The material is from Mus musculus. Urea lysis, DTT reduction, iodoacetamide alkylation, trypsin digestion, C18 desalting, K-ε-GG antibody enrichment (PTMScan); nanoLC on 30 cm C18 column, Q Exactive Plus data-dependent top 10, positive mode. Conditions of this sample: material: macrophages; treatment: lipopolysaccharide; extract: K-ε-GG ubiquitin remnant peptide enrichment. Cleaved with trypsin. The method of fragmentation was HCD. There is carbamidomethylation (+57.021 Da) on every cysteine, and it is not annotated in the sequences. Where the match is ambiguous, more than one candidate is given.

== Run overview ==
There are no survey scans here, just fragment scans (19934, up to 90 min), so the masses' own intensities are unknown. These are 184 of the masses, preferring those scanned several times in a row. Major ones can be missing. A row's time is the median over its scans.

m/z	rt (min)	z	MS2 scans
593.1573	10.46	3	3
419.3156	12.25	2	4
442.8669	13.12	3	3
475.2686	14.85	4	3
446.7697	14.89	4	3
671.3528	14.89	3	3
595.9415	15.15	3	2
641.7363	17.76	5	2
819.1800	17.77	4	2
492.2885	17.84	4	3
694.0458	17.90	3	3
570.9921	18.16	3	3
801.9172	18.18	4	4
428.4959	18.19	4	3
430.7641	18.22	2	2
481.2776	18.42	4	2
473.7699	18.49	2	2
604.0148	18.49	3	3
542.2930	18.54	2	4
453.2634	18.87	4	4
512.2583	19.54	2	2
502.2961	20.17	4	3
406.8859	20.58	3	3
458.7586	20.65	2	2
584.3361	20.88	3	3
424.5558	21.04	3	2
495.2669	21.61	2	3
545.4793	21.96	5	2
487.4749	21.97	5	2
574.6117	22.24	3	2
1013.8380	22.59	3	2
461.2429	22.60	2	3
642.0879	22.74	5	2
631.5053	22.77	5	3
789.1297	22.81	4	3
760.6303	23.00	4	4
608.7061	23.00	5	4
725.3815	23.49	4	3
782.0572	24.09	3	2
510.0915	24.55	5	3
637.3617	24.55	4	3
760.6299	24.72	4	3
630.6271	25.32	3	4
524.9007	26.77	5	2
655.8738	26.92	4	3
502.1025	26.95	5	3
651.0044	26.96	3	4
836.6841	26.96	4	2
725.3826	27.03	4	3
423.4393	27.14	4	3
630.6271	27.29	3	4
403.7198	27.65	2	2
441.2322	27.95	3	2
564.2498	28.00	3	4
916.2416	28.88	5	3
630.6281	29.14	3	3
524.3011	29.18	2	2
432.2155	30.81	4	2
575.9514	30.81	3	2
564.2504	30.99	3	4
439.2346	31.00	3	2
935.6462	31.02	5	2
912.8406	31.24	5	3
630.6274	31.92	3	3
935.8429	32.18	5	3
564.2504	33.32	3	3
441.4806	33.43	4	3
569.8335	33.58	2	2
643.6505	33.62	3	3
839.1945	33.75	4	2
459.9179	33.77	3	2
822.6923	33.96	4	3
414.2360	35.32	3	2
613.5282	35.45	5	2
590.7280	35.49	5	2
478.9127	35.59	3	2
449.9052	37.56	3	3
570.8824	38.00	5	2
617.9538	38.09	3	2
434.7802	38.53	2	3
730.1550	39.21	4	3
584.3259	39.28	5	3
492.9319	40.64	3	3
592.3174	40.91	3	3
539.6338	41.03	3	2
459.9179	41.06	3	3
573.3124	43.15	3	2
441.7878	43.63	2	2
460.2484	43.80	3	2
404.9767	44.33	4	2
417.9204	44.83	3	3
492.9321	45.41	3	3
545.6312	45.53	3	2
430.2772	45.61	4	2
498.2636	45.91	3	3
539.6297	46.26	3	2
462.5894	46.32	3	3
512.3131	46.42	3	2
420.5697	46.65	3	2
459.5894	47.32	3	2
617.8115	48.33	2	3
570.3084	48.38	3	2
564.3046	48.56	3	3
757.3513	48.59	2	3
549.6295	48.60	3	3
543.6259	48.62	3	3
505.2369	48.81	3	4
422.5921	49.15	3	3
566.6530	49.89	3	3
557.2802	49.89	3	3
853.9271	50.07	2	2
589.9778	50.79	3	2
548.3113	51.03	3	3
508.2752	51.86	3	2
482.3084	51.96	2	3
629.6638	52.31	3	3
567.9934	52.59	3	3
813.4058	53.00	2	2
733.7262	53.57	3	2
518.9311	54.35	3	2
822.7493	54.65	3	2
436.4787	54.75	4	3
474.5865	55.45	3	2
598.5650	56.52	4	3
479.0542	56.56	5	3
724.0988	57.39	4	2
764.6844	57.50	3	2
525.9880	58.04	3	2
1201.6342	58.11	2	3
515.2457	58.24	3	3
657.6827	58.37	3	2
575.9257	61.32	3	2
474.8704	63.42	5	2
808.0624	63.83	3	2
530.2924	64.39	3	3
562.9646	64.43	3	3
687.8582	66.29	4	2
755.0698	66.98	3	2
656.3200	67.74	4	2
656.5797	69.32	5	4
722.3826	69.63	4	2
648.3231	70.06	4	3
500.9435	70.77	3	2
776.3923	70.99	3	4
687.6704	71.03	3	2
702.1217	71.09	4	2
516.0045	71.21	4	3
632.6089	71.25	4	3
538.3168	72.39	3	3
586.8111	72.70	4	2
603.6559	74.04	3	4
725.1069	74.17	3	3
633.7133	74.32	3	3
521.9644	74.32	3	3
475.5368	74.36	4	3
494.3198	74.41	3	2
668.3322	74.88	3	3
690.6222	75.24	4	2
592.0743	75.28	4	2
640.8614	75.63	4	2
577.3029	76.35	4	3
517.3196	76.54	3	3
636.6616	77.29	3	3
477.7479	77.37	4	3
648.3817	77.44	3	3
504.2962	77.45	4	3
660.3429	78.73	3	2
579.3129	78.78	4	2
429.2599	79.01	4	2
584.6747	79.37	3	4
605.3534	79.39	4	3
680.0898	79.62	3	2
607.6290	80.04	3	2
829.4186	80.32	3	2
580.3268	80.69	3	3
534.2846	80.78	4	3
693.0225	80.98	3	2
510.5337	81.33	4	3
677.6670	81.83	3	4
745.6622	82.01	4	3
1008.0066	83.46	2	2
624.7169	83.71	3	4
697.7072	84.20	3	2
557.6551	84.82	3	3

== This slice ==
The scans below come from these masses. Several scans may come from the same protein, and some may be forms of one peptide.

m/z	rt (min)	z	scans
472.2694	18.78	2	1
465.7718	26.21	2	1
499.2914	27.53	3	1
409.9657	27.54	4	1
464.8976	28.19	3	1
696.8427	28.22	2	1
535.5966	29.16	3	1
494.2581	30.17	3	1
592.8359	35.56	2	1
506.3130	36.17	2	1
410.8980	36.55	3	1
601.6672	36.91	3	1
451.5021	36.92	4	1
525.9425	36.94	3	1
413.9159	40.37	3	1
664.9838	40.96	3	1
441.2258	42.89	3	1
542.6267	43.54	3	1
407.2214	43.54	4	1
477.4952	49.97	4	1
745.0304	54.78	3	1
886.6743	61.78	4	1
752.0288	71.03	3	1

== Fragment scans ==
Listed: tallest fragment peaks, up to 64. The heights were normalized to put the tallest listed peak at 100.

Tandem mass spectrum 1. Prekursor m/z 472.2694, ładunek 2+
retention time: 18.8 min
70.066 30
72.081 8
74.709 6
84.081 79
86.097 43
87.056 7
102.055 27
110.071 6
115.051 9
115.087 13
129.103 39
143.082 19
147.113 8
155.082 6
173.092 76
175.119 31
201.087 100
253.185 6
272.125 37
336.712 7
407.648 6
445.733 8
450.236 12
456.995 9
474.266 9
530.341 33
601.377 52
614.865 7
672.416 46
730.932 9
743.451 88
Best match: AEAAAK(+114.04)IR (almost certain, 99%)
Labelled peaks: 175.119: y1 +R, 530.341: y3 +K(+114.04)I, 601.377: y4 +A, 672.416: y5 +A, 336.712: y5 2+, 743.451: y6 +A, 201.087: b2 +AE, 272.125: b3 +A, 173.092: a2, 115.087: internal AA-CO, 143.082: internal AA, 86.097: immonium L/I, 102.055: immonium E

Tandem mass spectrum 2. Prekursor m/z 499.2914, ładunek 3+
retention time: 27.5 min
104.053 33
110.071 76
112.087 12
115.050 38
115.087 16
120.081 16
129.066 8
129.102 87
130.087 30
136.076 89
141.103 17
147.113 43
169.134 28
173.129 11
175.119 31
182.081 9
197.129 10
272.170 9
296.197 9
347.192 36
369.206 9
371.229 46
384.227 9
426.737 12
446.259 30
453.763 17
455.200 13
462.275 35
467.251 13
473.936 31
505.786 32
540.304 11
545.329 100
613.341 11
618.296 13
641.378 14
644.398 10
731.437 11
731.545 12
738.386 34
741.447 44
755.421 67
Best match: IRK(+114.04)ENPVVVAEK (almost certain, 99%)
Labelled peaks: 147.113: y1 +K, 347.192: y3 +AE, 446.259: y4 +V, 545.329: y5 +V, 644.398: y6 +V, 741.447: y7 +P, 371.229: y7 2+, 641.378: b4, 755.421: b5 +N, 426.737: b6 2+ +P, 129.102: y1-H2O, 130.087: y1-NH3, 738.386: b5-NH3, 369.206: b5-H2O 2+, 169.134: internal PV-CO, 197.129: internal PV, 296.197: internal PVV, 112.087: immonium R-NH3

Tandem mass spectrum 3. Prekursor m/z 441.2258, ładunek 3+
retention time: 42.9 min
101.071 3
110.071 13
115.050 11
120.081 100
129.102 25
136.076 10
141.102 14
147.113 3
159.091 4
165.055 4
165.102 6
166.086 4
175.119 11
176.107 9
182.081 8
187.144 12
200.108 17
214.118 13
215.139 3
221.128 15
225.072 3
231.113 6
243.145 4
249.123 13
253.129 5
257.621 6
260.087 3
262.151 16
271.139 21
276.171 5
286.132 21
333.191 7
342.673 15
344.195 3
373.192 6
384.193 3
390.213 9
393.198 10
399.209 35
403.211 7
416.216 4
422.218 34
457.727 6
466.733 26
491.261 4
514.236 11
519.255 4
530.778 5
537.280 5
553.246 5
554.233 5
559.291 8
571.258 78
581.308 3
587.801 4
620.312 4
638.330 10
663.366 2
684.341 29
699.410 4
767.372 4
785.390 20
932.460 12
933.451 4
Best match: FK(+114.04)FTIGDHSR (almost certain, 99%)
Labelled peaks: 175.119: y1 +R, 262.151: y2 +S, 399.209: y3 +H, 200.108: y3 2+, 514.236: y4 +D, 257.621: y4 2+, 571.258: y5 +G, 286.132: y5 2+, 684.341: y6 +I, 342.673: y6 2+, 785.390: y7 +T, 393.198: y7 2+, 932.460: y8 +F, 466.733: y8 2+, 587.801: y9 2+ +K(+114.04), 390.213: b2 +FK(+114.04), 537.280: b3 +F, 638.330: b4 +T, 553.246: y5-H2O, 554.233: y5-NH3, 767.372: y7-H2O, 384.193: y7-H2O 2+, 457.727: y8-H2O 2+, 620.312: b4-H2O, 187.144: internal TI-CO, 215.139: internal TI, 221.128: internal FT-CO, 231.113: internal FT-H2O, 249.123: internal FT, 491.261: internal K(+114.04)FT, 110.071: immonium H, 120.081: immonium F

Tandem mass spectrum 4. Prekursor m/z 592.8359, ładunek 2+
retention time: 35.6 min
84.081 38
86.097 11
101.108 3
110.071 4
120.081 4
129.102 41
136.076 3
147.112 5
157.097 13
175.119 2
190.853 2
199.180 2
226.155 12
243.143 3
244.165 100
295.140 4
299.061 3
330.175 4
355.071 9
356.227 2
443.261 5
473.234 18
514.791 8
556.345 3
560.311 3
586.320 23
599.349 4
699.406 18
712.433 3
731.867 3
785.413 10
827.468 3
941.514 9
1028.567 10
Best match: GVSK(+114.04)ILGGDPK (almost certain, 99%)
Labelled peaks: 147.112: y1 +K, 244.165: y2 +P, 473.234: y5 +GGD, 586.320: y6 +L, 699.406: y7 +I, 1028.567: y9 +SK(+114.04), 514.791: y9 2+, 157.097: b2 +GV, 599.349: b5 +SK(+114.04)I, 712.433: b6 +L, 226.155: y2-H2O, 129.102: a2, 330.175: internal SK(+114.04), 356.227: internal K(+114.04)I, 443.261: internal SK(+114.04)I, 556.345: internal SK(+114.04)IL, 84.081: immonium K-NH3, 86.097: immonium L/I, 101.108: immonium K

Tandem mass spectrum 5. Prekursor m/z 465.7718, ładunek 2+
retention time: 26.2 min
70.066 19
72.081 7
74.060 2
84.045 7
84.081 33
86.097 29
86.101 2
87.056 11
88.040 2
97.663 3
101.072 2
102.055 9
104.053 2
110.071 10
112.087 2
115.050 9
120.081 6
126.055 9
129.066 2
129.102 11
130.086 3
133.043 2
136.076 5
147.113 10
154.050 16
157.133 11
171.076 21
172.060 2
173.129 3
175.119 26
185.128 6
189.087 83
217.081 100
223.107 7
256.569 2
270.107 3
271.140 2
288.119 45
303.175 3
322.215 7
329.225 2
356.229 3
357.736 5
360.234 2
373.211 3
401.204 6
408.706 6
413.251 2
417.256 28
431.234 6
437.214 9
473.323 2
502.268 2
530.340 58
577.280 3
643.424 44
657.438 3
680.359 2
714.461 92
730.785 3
Best match: SEALLK(+114.04)R (almost certain, 98%)
Labelled peaks: 175.119: y1 +R, 417.256: y2 +K(+114.04), 530.340: y3 +L, 643.424: y4 +L, 322.215: y4 2+, 714.461: y5 +A, 357.736: y5 2+, 217.081: b2 +SE, 288.119: b3 +A, 401.204: b4 +L, 413.251: y6-H2O 2+, 270.107: b3-H2O, 189.087: a2, 157.133: internal AL-CO, 185.128: internal AL, 356.229: internal LK(+114.04), 84.045: immonium E-H2O, 86.097: immonium L/I, 102.055: immonium E, 112.087: immonium R-NH3

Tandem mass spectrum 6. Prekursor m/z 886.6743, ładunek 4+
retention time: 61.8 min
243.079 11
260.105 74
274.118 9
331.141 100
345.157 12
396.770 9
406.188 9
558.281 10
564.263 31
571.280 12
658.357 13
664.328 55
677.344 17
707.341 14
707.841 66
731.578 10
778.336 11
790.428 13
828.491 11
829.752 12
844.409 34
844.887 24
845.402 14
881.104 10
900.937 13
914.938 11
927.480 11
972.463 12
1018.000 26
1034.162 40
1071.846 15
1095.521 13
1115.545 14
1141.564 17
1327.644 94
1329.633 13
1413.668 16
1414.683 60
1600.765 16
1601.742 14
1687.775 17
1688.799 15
Best match: VCALGESK(+114.04)AHDGGIYAISWSPDSTHLLSASGDK (highly likely, 90%)
Labelled peaks: 406.188: y4, 564.263: y6 +SA, 677.344: y7 +L, 790.428: y8 +L, 927.480: y9 +H, 558.281: y11 2+ +ST, 1327.644: y13 +PD, 664.328: y13 2+, 1414.683: y14 +S, 707.841: y14 2+, 1600.765: y15 +W, 1687.775: y16 +S, 844.409: y16 2+, 900.937: y17 2+ +I, 1018.000: y19 2+ +YA, 1034.162: y29 3+, 1071.846: y30 3+ +L, 1095.521: y31 3+ +A, 260.105: b2 +VC, 331.141: b3 +A, 972.463: b18 2+, 274.118: y6-NH3 2+, 345.157: internal CAL

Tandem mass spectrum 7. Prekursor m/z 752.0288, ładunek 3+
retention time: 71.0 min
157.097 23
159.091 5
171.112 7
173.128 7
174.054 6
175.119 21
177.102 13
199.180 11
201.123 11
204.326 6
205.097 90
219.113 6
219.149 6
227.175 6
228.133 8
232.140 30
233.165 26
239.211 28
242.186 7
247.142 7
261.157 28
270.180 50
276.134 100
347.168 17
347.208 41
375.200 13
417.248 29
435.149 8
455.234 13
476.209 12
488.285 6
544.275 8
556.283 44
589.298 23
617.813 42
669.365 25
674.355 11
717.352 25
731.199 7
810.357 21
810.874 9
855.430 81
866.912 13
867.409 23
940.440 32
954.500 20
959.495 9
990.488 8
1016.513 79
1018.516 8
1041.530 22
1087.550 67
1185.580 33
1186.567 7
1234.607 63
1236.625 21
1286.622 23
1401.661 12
Best match: FGAVFLW(+31.99)DTGSSVGEITGHNK (highly likely, 90%)
Labelled peaks: 261.157: y2 +NK, 455.234: y4 +GH, 556.283: y5 +T, 669.365: y6 +I, 855.430: y8 +GE, 954.500: y9 +V, 1041.530: y10 +S, 1185.580: y12 +GS, 1286.622: y13 +T, 1401.661: y14 +D, 810.357: y15 2+ +W(+31.99), 866.912: y16 2+ +L, 940.440: y17 2+ +F, 205.097: b2 +FG, 276.134: b3 +A, 375.200: b4 +V, 177.102: a2, 347.208: a4, 157.097: internal VG, 171.112: internal AV, 219.149: internal VF-CO, 228.133: internal GAV, 247.142: internal VF, 435.149: internal W(+31.99)DT, 159.091: immonium W, 867.409: y16 2+ M+1

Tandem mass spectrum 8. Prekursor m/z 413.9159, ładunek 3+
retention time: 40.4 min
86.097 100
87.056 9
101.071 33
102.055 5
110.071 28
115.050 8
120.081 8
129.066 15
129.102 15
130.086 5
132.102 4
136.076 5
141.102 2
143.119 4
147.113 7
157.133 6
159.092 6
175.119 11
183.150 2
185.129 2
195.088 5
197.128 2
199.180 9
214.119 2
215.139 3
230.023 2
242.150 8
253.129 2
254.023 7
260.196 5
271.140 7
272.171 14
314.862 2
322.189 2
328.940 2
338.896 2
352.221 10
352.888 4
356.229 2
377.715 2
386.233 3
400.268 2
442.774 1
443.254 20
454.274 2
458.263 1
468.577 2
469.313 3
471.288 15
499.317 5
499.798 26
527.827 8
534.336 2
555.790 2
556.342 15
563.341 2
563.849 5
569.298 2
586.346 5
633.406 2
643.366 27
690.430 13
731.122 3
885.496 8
Best match: GALLK(+114.04)GWKPR (almost certain, 99%)
Labelled peaks: 175.119: y1 +R, 272.171: y2 +P, 400.268: y3 +K, 586.346: y4 +W, 643.366: y5 +G, 322.189: y5 2+, 885.496: y6 +K(+114.04), 443.254: y6 2+, 499.798: y7 2+ +L, 556.342: y8 2+ +L, 129.066: b2 +GA, 242.150: b3 +L, 101.071: a2, 157.133: internal AL-CO, 185.129: internal AL, 356.229: internal LK(+114.04), 469.313: internal LLK(+114.04), 86.097: immonium L/I, 159.092: immonium W

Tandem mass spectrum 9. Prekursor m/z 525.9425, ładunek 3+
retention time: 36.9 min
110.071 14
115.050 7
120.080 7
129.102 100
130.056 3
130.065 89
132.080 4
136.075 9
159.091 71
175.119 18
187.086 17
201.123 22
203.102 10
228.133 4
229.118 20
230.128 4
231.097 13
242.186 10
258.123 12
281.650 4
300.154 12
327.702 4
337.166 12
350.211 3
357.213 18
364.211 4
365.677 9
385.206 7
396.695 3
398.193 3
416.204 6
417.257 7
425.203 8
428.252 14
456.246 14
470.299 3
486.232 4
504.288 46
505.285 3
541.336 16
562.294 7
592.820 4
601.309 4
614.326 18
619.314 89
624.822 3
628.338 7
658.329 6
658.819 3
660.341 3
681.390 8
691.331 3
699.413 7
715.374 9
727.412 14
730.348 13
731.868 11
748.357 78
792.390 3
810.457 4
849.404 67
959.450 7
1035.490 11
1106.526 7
Best match: IKDIAWTEDSK(+114.04)R (almost certain, 99%)
Labelled peaks: 175.119: y1 +R, 417.257: y2 +K(+114.04), 504.288: y3 +S, 619.314: y4 +D, 748.357: y5 +E, 849.404: y6 +T, 425.203: y6 2+, 1035.490: y7 +W, 1106.526: y8 +A, 731.868: y11 2+ +KDI, 242.186: b2 +IK, 357.213: b3 +D, 470.299: b4 +I, 541.336: b5 +A, 727.412: b6 +W, 364.211: b6 2+, 601.309: y4-H2O, 730.348: y5-H2O, 365.677: y5-H2O 2+, 416.204: y6-H2O 2+, 658.819: y10-H2O 2+, 810.457: b7-H2O, 699.413: a6, 201.123: internal DI-CO, 203.102: internal TE-CO, 229.118: internal DI, 230.128: internal AW-CO, 231.097: internal TE, 258.123: internal AW, 300.154: internal DIA, 428.252: internal KDIA, 486.232: internal DIAW, 159.091: immonium W

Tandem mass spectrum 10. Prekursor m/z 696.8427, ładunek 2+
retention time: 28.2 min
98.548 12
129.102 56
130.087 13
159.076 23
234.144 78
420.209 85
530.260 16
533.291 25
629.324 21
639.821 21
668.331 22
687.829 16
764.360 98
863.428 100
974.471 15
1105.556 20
Best match: TGEK(+114.04)VCALGESK (almost certain, 99%)
Labelled peaks: 234.144: y2 +SK, 420.209: y4 +GE, 533.291: y5 +L, 764.360: y7 +CA, 863.428: y8 +V, 1105.556: y9 +K(+114.04), 159.076: b2 +TG, 530.260: b4 +EK(+114.04), 629.324: b5 +V, 129.102: y1-H2O, 130.087: y1-NH3, 687.829: p-H2O 2+

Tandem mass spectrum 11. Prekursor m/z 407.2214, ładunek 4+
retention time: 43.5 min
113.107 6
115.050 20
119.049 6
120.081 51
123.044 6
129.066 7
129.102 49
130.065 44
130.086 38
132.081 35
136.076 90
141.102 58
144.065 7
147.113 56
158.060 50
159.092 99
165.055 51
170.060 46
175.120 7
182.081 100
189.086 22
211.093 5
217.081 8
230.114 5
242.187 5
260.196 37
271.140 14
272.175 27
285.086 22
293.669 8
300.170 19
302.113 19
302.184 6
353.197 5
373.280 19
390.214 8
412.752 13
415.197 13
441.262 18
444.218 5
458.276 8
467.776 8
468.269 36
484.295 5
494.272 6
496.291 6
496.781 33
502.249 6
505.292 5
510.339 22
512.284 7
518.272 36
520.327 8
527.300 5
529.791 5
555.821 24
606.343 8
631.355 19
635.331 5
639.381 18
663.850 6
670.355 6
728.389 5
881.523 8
Best match: IWDTTQK(+114.04)EHLLK (almost certain, 99%)
Labelled peaks: 147.113: y1 +K, 260.196: y2 +L, 373.280: y3 +L, 510.339: y4 +H, 639.381: y5 +E, 881.523: y6 +K(+114.04), 441.262: y6 2+, 505.292: y7 2+ +Q, 555.821: y8 2+ +T, 606.343: y9 2+ +T, 663.850: y10 2+ +D, 300.170: b2 +IW, 415.197: b3 +D, 129.102: y1-H2O, 130.086: y1-NH3, 242.187: y2-H2O, 496.291: y7-H2O 2+, 496.781: y7-NH3 2+, 272.175: a2, 159.092: immonium W

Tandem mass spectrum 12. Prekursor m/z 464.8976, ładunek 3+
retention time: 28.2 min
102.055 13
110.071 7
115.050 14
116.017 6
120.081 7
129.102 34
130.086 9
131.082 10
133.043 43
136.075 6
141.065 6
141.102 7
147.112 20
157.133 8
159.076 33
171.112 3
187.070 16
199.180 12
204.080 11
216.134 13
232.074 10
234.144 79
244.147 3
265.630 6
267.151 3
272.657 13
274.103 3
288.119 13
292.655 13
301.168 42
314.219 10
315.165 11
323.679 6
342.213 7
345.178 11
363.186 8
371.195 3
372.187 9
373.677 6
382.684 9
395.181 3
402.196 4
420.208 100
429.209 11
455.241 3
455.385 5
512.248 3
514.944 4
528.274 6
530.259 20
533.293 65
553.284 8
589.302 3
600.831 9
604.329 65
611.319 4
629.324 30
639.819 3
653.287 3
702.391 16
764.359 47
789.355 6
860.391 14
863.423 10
Same neutral mass as scan 10, in a different charge state and at about the same time. Shared peaks include scan 10's b2, b4, b5, y2, y4, y5, y7 and y8.
Best match: TGEK(+114.04)VCALGESK (almost certain, 99%)
Labelled peaks: 147.112: y1 +K, 234.144: y2 +S, 363.186: y3 +E, 420.208: y4 +G, 533.293: y5 +L, 267.151: y5 2+, 604.329: y6 +A, 764.359: y7 +C, 382.684: y7 2+, 863.423: y8 +V, 553.284: y9 2+ +K(+114.04), 159.076: b2 +TG, 288.119: b3 +E, 530.259: b4 +K(+114.04), 265.630: b4 2+, 629.324: b5 +V, 315.165: b5 2+, 789.355: b6 +C, 395.181: b6 2+, 860.391: b7 +A, 129.102: y1-H2O, 130.086: y1-NH3, 216.134: y2-H2O, 345.178: y3-H2O, 402.196: y4-H2O, 373.677: y7-H2O 2+, 141.065: b2-H2O, 512.248: b4-H2O, 611.319: b5-H2O, 131.082: a2, 171.112: internal LG, 187.070: internal GE, 204.080: internal CA-CO, 232.074: internal CA, 274.103: internal GES, 314.219: internal K(+114.04)V-CO, 342.213: internal K(+114.04)V, 371.195: internal ALGE, 372.187: internal EK(+114.04), 429.209: internal GEK(+114.04), 528.274: internal GEK(+114.04)V, 102.055: immonium E, 133.043: immonium C(cam)

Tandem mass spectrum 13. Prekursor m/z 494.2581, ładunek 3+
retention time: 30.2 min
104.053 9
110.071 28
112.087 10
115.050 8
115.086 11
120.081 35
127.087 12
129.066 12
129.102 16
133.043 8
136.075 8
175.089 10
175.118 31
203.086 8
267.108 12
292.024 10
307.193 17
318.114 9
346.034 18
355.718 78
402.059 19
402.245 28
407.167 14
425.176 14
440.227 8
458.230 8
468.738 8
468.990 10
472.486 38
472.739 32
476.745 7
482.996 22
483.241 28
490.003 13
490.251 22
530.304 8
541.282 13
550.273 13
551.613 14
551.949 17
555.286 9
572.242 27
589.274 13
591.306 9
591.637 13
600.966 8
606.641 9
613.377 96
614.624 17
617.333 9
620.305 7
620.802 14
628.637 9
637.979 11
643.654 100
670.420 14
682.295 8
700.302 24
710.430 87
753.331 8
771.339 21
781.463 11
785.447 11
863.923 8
Best match: EHSAFQAPPVK(+114.04)R (almost certain, 99%)
Labelled peaks: 175.118: y1 +R, 613.377: y4 +PVK(+114.04), 307.193: y4 2+, 710.430: y5 +P, 355.718: y5 2+, 781.463: y6 +A, 267.108: b2 +EH, 425.176: b4 +SA, 572.242: b5 +F, 700.302: b6 +Q, 771.339: b7 +A, 407.167: b4-H2O, 682.295: b6-H2O, 753.331: b7-H2O, 110.071: immonium H, 112.087: immonium R-NH3, 120.081: immonium F

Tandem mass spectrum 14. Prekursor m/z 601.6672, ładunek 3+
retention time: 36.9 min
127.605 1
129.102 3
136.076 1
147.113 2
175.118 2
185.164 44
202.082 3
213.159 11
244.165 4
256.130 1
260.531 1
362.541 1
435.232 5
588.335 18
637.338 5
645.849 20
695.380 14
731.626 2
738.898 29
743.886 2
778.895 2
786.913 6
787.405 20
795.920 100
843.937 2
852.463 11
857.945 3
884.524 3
Best match: VINSVDIK(+114.04)QTRPYR (almost certain, 99%)
Labelled peaks: 175.118: y1 +R, 435.232: y3 +PY, 588.335: y8 2+, 645.849: y9 2+ +D, 695.380: y10 2+ +V, 738.898: y11 2+ +S, 795.920: y12 2+ +N, 852.463: y13 2+ +I, 213.159: b2 +VI, 637.338: y9-NH3 2+, 786.913: y12-H2O 2+, 787.405: y12-NH3 2+, 185.164: a2, 202.082: internal NS, 136.076: immonium Y

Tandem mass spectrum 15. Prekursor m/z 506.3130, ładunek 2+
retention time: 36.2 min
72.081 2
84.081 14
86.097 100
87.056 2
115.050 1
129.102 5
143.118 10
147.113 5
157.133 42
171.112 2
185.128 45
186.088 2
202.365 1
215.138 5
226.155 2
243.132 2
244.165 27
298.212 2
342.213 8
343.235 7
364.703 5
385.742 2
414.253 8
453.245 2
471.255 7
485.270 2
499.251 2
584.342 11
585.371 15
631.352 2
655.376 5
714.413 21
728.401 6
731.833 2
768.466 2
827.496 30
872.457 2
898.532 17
Best match: LALEK(+114.04)VPK (almost certain, 99%)
Labelled peaks: 147.113: y1 +K, 244.165: y2 +P, 343.235: y3 +V, 585.371: y4 +K(+114.04), 714.413: y5 +E, 827.496: y6 +L, 414.253: y6 2+, 898.532: y7 +A, 185.128: b2 +LA, 298.212: b3 +L, 768.466: b6 +EK(+114.04)V, 129.102: y1-H2O, 226.155: y2-H2O, 157.133: a2, 215.138: internal LE-CO, 243.132: internal LE, 342.213: internal K(+114.04)V, 453.245: internal EK(+114.04)V-H2O, 471.255: internal EK(+114.04)V, 485.270: internal LEK(+114.04), 584.342: internal LEK(+114.04)V, 72.081: immonium V, 84.081: immonium K-NH3, 86.097: immonium L/I

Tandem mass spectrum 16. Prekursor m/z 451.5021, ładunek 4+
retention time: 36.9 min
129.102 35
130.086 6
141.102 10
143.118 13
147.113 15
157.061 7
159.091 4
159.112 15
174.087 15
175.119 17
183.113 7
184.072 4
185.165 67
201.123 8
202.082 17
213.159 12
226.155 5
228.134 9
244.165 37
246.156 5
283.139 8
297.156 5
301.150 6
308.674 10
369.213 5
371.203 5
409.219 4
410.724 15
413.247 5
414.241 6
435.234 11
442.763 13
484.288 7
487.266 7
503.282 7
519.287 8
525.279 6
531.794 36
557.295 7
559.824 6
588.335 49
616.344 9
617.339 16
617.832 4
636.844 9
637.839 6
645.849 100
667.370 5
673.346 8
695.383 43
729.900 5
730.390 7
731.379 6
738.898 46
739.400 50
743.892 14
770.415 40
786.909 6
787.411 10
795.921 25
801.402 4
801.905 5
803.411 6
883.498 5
The same neutral mass as scan 14, at another charge and at about the same time. Recurring here: scan 14's b2, y1, y3, y8 2+, y9 2+, y10 2+, y11 2+ and y12 2+.
Best match: VINSVDIK(+114.04)QTRPYR (almost certain, 99%)
Labelled peaks: 175.119: y1 +R, 435.234: y3 +PY, 410.724: y6 2+ +QTR, 531.794: y7 2+ +K(+114.04), 588.335: y8 2+ +I, 645.849: y9 2+ +D, 695.383: y10 2+ +V, 738.898: y11 2+ +S, 795.921: y12 2+ +N, 213.159: b2 +VI, 803.411: y6-NH3, 636.844: y9-H2O 2+, 729.900: y11-H2O 2+, 730.390: y11-NH3 2+, 786.909: y12-H2O 2+, 787.411: y12-NH3 2+, 185.165: a2, 174.087: internal NS-CO, 184.072: internal NS-H2O, 202.082: internal NS, 228.134: internal IN, 283.139: internal NSV-H2O, 301.150: internal NSV, 371.203: internal K(+114.04)Q, 484.288: internal IK(+114.04)Q, 739.400: y11 2+ M+1

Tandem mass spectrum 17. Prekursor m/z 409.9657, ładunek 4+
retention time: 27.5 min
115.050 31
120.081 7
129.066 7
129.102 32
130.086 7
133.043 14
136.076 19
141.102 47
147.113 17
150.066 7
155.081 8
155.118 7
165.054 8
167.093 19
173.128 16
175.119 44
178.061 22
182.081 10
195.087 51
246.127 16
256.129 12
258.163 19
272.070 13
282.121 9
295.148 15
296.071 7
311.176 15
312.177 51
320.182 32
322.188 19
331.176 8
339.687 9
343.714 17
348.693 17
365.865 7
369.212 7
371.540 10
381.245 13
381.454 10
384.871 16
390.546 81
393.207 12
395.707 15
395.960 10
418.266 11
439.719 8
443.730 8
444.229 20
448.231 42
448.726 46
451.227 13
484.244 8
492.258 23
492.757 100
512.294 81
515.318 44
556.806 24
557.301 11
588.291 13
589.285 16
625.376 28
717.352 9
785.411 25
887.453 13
Best match: GHSK(+114.04)SIQCLTVHR (almost certain, 99%)
Labelled peaks: 175.119: y1 +R, 312.177: y2 +H, 512.294: y4 +TV, 625.376: y5 +L, 785.411: y6 +C, 393.207: y6 2+, 557.301: y9 2+ +SIQ, 339.687: y10 4+ +K(+114.04), 395.707: y12 4+ +HS, 195.087: b2 +GH, 282.121: b3 +S, 295.148: y2-NH3, 448.231: y7-H2O 2+, 448.726: y7-NH3 2+, 167.093: a2, 133.043: immonium C(cam), 395.960: y12 4+ M+1

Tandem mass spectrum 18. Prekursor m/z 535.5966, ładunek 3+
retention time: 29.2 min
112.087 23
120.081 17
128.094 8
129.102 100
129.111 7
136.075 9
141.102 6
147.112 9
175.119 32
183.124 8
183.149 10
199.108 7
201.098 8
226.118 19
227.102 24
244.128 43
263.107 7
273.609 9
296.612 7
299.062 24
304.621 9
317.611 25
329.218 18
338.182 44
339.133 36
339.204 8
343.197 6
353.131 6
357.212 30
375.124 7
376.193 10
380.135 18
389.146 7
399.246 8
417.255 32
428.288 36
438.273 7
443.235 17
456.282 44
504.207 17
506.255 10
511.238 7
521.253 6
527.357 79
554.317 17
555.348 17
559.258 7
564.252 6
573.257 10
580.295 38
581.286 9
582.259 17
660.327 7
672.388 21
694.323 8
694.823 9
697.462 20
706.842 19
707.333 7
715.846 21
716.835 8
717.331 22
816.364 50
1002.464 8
Best match: unknown

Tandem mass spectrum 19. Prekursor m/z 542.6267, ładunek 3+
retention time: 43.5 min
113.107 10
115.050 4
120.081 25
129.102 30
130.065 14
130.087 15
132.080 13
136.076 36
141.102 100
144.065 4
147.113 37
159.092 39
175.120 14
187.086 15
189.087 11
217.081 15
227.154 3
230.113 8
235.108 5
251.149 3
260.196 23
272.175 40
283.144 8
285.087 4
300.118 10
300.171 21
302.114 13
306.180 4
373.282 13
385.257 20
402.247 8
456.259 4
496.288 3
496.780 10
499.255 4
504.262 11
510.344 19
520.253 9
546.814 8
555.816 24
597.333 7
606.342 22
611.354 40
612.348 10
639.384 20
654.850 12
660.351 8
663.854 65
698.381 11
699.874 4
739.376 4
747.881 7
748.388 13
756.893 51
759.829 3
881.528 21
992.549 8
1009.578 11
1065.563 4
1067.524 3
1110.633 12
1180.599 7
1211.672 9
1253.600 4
The same neutral mass as scan 11, at another charge and at about the same time. The peaks in common include scan 11's y2, y3, y4, y5, y6, y8 2+, y9 2+ and y10 2+.
Best match: IWDTTQK(+114.04)EHLLK (almost certain, 99%)
Labelled peaks: 147.113: y1 +K, 260.196: y2 +L, 373.282: y3 +L, 510.344: y4 +H, 639.384: y5 +E, 881.528: y6 +K(+114.04), 1009.578: y7 +Q, 1110.633: y8 +T, 555.816: y8 2+, 1211.672: y9 +T, 606.342: y9 2+, 663.854: y10 2+ +D, 756.893: y11 2+ +W, 300.171: b2 +IW, 1253.600: b9, 129.102: y1-H2O, 130.087: y1-NH3, 992.549: y7-NH3, 496.288: y7-H2O 2+, 496.780: y7-NH3 2+, 546.814: y8-H2O 2+, 597.333: y9-H2O 2+, 654.850: y10-H2O 2+, 747.881: y11-H2O 2+, 748.388: y11-NH3 2+, 272.175: a2, 189.087: internal DT-CO, 217.081: internal DT, 230.113: internal TQ, 251.149: internal HL, 302.114: internal WD, 159.092: immonium W

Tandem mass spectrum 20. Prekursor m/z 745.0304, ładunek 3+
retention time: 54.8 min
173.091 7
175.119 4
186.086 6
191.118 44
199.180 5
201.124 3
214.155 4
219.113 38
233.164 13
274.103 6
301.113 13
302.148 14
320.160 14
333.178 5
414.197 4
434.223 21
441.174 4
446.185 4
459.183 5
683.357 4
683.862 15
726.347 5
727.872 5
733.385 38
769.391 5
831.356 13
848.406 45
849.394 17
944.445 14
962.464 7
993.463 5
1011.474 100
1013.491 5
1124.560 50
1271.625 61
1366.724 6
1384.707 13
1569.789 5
Best match: FATASADGQIFIYDGK(+114.04)TGEK (almost certain, 99%)
Labelled peaks: 333.178: y3 +GEK, 434.223: y4 +T, 733.385: y6 +GK(+114.04), 848.406: y7 +D, 1011.474: y8 +Y, 1124.560: y9 +I, 1271.625: y10 +F, 1384.707: y11 +I, 1569.789: y13 +GQ, 219.113: b2 +FA, 320.160: b3 +T, 962.464: b10, 993.463: y8-H2O, 302.148: b3-H2O, 831.356: b9-H2O, 944.445: b10-H2O, 191.118: a2, 173.091: internal AT, 186.086: internal GQ, 274.103: internal SAD, 301.113: internal DGQ, 414.197: internal DGQI

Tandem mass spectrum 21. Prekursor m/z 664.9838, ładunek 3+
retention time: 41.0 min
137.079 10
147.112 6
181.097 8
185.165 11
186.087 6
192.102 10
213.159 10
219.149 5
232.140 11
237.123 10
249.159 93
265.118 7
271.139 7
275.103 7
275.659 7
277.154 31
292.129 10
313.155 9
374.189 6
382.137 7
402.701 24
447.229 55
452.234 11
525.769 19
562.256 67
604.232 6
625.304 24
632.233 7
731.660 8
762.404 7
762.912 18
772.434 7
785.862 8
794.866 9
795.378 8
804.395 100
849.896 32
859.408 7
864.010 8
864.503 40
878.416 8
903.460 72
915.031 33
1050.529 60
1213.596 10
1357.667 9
Best match: IYQGSSGSYFVK(+114.04)DSQGR (almost certain, 99%)
Labelled peaks: 232.140: y2 +GR, 447.229: y4 +SQ, 562.256: y5 +D, 804.395: y6 +K(+114.04), 402.701: y6 2+, 903.460: y7 +V, 452.234: y7 2+, 1050.529: y8 +F, 525.769: y8 2+, 1213.596: y9 +Y, 794.866: y14 2+, 277.154: b2 +IY, 785.862: y14-H2O 2+, 849.896: y15-H2O 2+, 249.159: a2, 186.087: internal QG, 292.129: internal YQ

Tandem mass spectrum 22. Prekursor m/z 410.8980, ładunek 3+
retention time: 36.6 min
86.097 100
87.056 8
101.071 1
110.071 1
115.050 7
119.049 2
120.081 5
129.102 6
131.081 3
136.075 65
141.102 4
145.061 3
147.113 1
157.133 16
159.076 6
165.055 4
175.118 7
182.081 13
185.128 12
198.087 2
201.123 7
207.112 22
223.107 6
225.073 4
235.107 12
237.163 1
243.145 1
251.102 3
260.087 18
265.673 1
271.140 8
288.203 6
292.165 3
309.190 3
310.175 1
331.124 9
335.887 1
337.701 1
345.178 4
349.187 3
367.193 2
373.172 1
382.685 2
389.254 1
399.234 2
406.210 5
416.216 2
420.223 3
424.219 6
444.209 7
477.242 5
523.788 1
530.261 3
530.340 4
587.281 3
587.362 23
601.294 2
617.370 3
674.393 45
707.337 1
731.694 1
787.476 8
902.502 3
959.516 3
Best match: IASGDISGK(+114.04)LR (almost certain, 99%)
Labelled peaks: 175.118: y1 +R, 288.203: y2 +L, 530.340: y3 +K(+114.04), 265.673: y3 2+, 587.362: y4 +G, 674.393: y5 +S, 337.701: y5 2+, 787.476: y6 +I, 902.502: y7 +D, 185.128: b2 +IA, 444.209: b5 +SGD, 157.133: a2, 416.216: a5, 131.081: internal AS-CO, 145.061: internal SG, 159.076: internal AS, 201.123: internal IS, 260.087: internal SGD, 331.124: internal ASGD, 373.172: internal SGDI, 86.097: immonium L/I

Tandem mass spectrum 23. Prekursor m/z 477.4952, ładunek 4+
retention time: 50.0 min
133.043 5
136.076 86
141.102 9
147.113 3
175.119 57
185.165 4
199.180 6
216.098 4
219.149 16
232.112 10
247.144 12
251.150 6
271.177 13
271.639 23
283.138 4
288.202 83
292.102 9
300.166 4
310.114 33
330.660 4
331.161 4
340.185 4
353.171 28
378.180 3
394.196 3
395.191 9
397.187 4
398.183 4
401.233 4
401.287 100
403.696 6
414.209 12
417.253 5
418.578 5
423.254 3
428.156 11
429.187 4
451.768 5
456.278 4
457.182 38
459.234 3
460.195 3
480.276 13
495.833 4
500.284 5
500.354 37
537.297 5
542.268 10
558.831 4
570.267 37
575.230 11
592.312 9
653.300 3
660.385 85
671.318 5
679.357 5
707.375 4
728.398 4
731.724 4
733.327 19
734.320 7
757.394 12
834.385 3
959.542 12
Best match: GDHFLYTNGK(+114.04)CVILR (almost certain, 99%)
Labelled peaks: 175.119: y1 +R, 288.202: y2 +L, 401.287: y3 +I, 500.354: y4 +V, 660.385: y5 +C, 451.768: y6 2+ +K(+114.04), 959.542: y7 +G, 480.276: y7 2+, 537.297: y8 2+ +N, 310.114: b3 +GDH, 457.182: b4 +F, 570.267: b5 +L, 733.327: b6 +Y, 271.177: y2-NH3, 292.102: b3-H2O, 429.187: a4, 542.268: a5, 216.098: internal TN, 300.166: internal GK(+114.04), 414.209: internal NGK(+114.04), 460.195: internal GK(+114.04)C, 133.043: immonium C(cam), 136.076: immonium Y

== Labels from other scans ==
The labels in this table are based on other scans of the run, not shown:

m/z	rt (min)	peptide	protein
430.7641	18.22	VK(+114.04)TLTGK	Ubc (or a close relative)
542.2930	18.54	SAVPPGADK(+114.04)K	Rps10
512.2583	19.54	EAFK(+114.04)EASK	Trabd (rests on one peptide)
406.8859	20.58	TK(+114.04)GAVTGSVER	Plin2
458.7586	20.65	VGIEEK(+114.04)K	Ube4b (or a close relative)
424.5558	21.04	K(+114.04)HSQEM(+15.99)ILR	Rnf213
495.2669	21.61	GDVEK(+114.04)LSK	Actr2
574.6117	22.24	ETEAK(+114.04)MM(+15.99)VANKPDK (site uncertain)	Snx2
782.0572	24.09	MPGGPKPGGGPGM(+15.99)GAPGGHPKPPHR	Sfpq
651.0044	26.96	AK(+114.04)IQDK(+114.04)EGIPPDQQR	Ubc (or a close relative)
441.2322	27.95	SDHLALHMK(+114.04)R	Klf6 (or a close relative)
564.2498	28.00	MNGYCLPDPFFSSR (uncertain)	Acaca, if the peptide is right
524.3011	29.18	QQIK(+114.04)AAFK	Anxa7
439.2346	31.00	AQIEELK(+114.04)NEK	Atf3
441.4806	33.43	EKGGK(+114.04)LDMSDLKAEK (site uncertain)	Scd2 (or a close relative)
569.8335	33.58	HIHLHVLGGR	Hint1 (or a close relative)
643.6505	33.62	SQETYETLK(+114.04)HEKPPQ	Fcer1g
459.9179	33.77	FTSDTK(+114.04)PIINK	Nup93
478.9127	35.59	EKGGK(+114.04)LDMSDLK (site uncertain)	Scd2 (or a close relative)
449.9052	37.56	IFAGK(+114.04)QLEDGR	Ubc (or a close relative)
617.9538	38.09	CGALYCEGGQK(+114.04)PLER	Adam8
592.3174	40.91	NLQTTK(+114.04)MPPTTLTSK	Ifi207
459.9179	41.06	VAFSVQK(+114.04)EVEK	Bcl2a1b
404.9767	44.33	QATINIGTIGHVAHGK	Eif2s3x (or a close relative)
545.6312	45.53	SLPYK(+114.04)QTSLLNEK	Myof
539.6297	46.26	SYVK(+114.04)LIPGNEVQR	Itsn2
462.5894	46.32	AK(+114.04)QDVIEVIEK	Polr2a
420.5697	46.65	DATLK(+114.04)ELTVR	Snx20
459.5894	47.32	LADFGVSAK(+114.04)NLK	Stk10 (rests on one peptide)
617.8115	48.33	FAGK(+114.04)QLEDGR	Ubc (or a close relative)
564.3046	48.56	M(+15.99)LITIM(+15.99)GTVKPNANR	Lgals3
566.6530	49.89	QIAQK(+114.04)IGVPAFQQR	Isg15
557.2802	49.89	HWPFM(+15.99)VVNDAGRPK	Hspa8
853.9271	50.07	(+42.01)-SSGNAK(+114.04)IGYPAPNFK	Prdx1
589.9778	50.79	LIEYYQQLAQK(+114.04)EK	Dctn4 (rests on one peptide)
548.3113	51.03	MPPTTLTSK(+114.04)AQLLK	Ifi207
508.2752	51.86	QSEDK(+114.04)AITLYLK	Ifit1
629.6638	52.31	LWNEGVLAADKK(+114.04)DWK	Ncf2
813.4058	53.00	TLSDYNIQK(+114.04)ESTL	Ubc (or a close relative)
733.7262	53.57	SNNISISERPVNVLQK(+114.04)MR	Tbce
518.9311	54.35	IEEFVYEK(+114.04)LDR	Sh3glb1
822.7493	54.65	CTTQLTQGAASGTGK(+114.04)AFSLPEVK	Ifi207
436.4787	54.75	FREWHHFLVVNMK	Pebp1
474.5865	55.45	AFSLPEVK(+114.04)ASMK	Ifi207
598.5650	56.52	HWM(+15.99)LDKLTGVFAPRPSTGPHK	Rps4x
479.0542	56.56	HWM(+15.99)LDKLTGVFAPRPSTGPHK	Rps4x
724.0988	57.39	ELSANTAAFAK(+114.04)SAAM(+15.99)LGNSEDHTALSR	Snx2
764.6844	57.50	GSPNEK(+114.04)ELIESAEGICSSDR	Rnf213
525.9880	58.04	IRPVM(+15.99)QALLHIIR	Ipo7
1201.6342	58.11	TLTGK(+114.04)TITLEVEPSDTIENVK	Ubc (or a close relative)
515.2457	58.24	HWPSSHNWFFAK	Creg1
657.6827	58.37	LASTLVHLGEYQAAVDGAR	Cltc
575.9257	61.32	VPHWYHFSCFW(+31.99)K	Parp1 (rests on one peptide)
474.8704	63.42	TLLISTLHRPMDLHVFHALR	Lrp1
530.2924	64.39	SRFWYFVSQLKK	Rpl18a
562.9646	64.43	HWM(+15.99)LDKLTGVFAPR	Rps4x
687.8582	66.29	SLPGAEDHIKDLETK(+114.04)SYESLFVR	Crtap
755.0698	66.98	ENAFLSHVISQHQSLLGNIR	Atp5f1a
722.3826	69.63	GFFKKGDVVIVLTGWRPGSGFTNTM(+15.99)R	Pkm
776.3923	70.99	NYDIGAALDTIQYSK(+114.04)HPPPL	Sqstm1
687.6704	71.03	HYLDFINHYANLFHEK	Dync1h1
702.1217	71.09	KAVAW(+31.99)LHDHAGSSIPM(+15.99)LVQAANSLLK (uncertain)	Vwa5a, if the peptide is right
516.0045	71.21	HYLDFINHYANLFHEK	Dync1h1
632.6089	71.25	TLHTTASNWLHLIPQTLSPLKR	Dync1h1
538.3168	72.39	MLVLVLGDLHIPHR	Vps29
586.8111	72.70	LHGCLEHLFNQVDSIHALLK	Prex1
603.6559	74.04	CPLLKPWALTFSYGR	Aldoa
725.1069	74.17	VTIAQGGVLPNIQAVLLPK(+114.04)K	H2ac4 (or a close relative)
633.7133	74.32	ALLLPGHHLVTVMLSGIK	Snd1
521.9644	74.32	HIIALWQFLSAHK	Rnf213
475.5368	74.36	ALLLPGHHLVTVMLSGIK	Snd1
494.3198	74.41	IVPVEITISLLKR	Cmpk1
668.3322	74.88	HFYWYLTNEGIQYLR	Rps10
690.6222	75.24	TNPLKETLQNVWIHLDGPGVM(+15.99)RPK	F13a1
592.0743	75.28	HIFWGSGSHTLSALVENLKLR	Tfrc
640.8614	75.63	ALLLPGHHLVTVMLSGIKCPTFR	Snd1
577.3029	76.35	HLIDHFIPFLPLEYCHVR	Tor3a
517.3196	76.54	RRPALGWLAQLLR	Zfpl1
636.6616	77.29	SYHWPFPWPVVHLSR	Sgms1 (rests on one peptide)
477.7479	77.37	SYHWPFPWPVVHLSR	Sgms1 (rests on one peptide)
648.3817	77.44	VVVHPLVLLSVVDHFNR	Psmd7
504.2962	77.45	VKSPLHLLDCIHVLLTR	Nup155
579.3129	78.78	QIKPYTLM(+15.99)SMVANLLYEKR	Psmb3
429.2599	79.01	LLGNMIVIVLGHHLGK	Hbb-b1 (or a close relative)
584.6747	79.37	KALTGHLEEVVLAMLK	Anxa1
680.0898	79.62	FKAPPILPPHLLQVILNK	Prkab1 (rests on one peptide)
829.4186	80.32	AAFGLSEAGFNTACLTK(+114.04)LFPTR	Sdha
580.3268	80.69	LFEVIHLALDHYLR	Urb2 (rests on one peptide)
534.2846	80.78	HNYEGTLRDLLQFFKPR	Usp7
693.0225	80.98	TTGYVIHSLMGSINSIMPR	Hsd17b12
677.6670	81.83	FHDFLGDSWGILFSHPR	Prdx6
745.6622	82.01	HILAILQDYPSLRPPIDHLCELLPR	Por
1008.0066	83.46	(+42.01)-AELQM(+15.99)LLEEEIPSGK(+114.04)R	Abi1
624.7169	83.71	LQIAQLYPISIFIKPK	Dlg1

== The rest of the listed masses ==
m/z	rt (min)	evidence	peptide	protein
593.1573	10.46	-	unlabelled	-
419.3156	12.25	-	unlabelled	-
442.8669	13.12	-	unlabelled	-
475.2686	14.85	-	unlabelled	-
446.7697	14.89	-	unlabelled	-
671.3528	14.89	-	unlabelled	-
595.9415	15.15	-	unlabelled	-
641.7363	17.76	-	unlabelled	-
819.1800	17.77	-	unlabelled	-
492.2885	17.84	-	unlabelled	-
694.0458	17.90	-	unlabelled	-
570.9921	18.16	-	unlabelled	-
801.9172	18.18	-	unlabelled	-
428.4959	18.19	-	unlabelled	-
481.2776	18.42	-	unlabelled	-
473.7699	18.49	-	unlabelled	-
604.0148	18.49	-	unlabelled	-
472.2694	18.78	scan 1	AEAAAK(+114.04)IR	Zfand5
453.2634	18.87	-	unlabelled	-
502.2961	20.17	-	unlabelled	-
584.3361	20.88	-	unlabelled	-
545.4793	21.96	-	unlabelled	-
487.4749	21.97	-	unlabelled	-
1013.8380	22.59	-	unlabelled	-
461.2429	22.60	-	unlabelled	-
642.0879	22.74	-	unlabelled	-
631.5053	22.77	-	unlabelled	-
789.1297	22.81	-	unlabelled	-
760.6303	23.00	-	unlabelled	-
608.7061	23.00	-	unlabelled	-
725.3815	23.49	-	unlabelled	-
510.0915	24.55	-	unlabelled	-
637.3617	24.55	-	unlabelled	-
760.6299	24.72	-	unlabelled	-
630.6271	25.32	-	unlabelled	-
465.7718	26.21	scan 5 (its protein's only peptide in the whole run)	SEALLK(+114.04)R	Ilf2 (or a close relative) (rests on one peptide)
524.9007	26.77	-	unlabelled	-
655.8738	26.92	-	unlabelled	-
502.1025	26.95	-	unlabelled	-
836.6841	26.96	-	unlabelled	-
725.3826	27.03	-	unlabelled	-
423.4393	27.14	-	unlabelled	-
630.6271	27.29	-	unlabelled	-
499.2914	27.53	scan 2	IRK(+114.04)ENPVVVAEK	Zfand5
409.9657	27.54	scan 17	GHSK(+114.04)SIQCLTVHR	Wdr1
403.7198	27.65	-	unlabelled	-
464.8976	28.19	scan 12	TGEK(+114.04)VCALGESK	Wdr1
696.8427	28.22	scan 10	TGEK(+114.04)VCALGESK	Wdr1
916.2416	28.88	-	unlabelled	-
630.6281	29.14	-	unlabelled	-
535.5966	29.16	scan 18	unlabelled	-
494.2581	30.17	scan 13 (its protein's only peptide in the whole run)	EHSAFQAPPVK(+114.04)R	Tram1 (rests on one peptide)
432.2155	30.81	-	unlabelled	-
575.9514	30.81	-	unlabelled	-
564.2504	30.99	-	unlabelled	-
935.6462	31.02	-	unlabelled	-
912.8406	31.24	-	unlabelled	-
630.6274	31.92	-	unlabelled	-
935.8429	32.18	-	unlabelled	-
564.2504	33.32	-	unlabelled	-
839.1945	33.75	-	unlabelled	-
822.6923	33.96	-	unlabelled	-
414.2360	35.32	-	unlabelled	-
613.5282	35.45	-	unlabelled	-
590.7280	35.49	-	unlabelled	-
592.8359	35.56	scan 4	GVSK(+114.04)ILGGDPK	Wdr1
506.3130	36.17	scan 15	LALEK(+114.04)VPK	Pi4k2a
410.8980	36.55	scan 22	IASGDISGK(+114.04)LR	Wdr1
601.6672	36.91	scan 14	VINSVDIK(+114.04)QTRPYR	Wdr1
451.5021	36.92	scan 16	VINSVDIK(+114.04)QTRPYR	Wdr1
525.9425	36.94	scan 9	IKDIAWTEDSK(+114.04)R	Wdr1
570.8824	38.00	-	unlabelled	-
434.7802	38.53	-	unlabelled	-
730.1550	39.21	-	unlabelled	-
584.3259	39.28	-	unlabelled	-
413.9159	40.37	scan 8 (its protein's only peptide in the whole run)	GALLK(+114.04)GWKPR	Sbf2 (rests on one peptide)
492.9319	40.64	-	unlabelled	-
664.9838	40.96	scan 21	IYQGSSGSYFVK(+114.04)DSQGR	Pi4k2a
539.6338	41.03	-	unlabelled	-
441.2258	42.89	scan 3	FK(+114.04)FTIGDHSR	Wdr1
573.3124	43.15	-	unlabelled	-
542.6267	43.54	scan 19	IWDTTQK(+114.04)EHLLK	Wdr1
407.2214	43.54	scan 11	IWDTTQK(+114.04)EHLLK	Wdr1
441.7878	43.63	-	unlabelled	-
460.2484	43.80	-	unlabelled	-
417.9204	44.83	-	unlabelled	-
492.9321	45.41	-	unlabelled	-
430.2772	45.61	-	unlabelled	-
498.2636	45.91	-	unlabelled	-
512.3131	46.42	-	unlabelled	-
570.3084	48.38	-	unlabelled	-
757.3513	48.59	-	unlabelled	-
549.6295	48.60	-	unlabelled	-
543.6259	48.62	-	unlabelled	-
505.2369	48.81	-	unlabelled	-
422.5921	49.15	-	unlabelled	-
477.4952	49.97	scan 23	GDHFLYTNGK(+114.04)CVILR	Wdr1
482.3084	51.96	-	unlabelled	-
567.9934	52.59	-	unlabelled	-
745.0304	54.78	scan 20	FATASADGQIFIYDGK(+114.04)TGEK	Wdr1
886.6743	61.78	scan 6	VCALGESK(+114.04)AHDGGIYAISWSPDSTHLLSASGDK	Wdr1
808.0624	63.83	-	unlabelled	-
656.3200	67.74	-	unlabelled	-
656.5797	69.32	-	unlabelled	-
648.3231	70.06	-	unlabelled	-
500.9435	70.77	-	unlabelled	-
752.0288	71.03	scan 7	FGAVFLW(+31.99)DTGSSVGEITGHNK	Wdr1
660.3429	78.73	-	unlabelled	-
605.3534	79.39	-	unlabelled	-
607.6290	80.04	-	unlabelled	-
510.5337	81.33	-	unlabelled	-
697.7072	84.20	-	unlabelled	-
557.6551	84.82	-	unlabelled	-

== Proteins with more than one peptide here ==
- Scans 1 and 2: 2 peptides of AN1-type zinc finger protein 5 (Zfand5, O88878). These scans cover residues 192-209 of its 213 residues.
- Scans 3, 4, 6, 7, 9, 10, 11, 12, 14, 16, 17, 19, 20, 22 and 23: 12 peptides of WD repeat-containing protein 1 (Wdr1, O88342). These scans cover residues 18-43, 73-95, 105-116, 127-161, 181-190, 204-256 and 318-330 of its 606 residues.
- Scans 15 and 21: 2 peptides of Phosphatidylinositol 4-kinase type 2-alpha (Pi4k2a, Q2TBE6). These scans cover residues 130-146 and 236-243 of its 479 residues.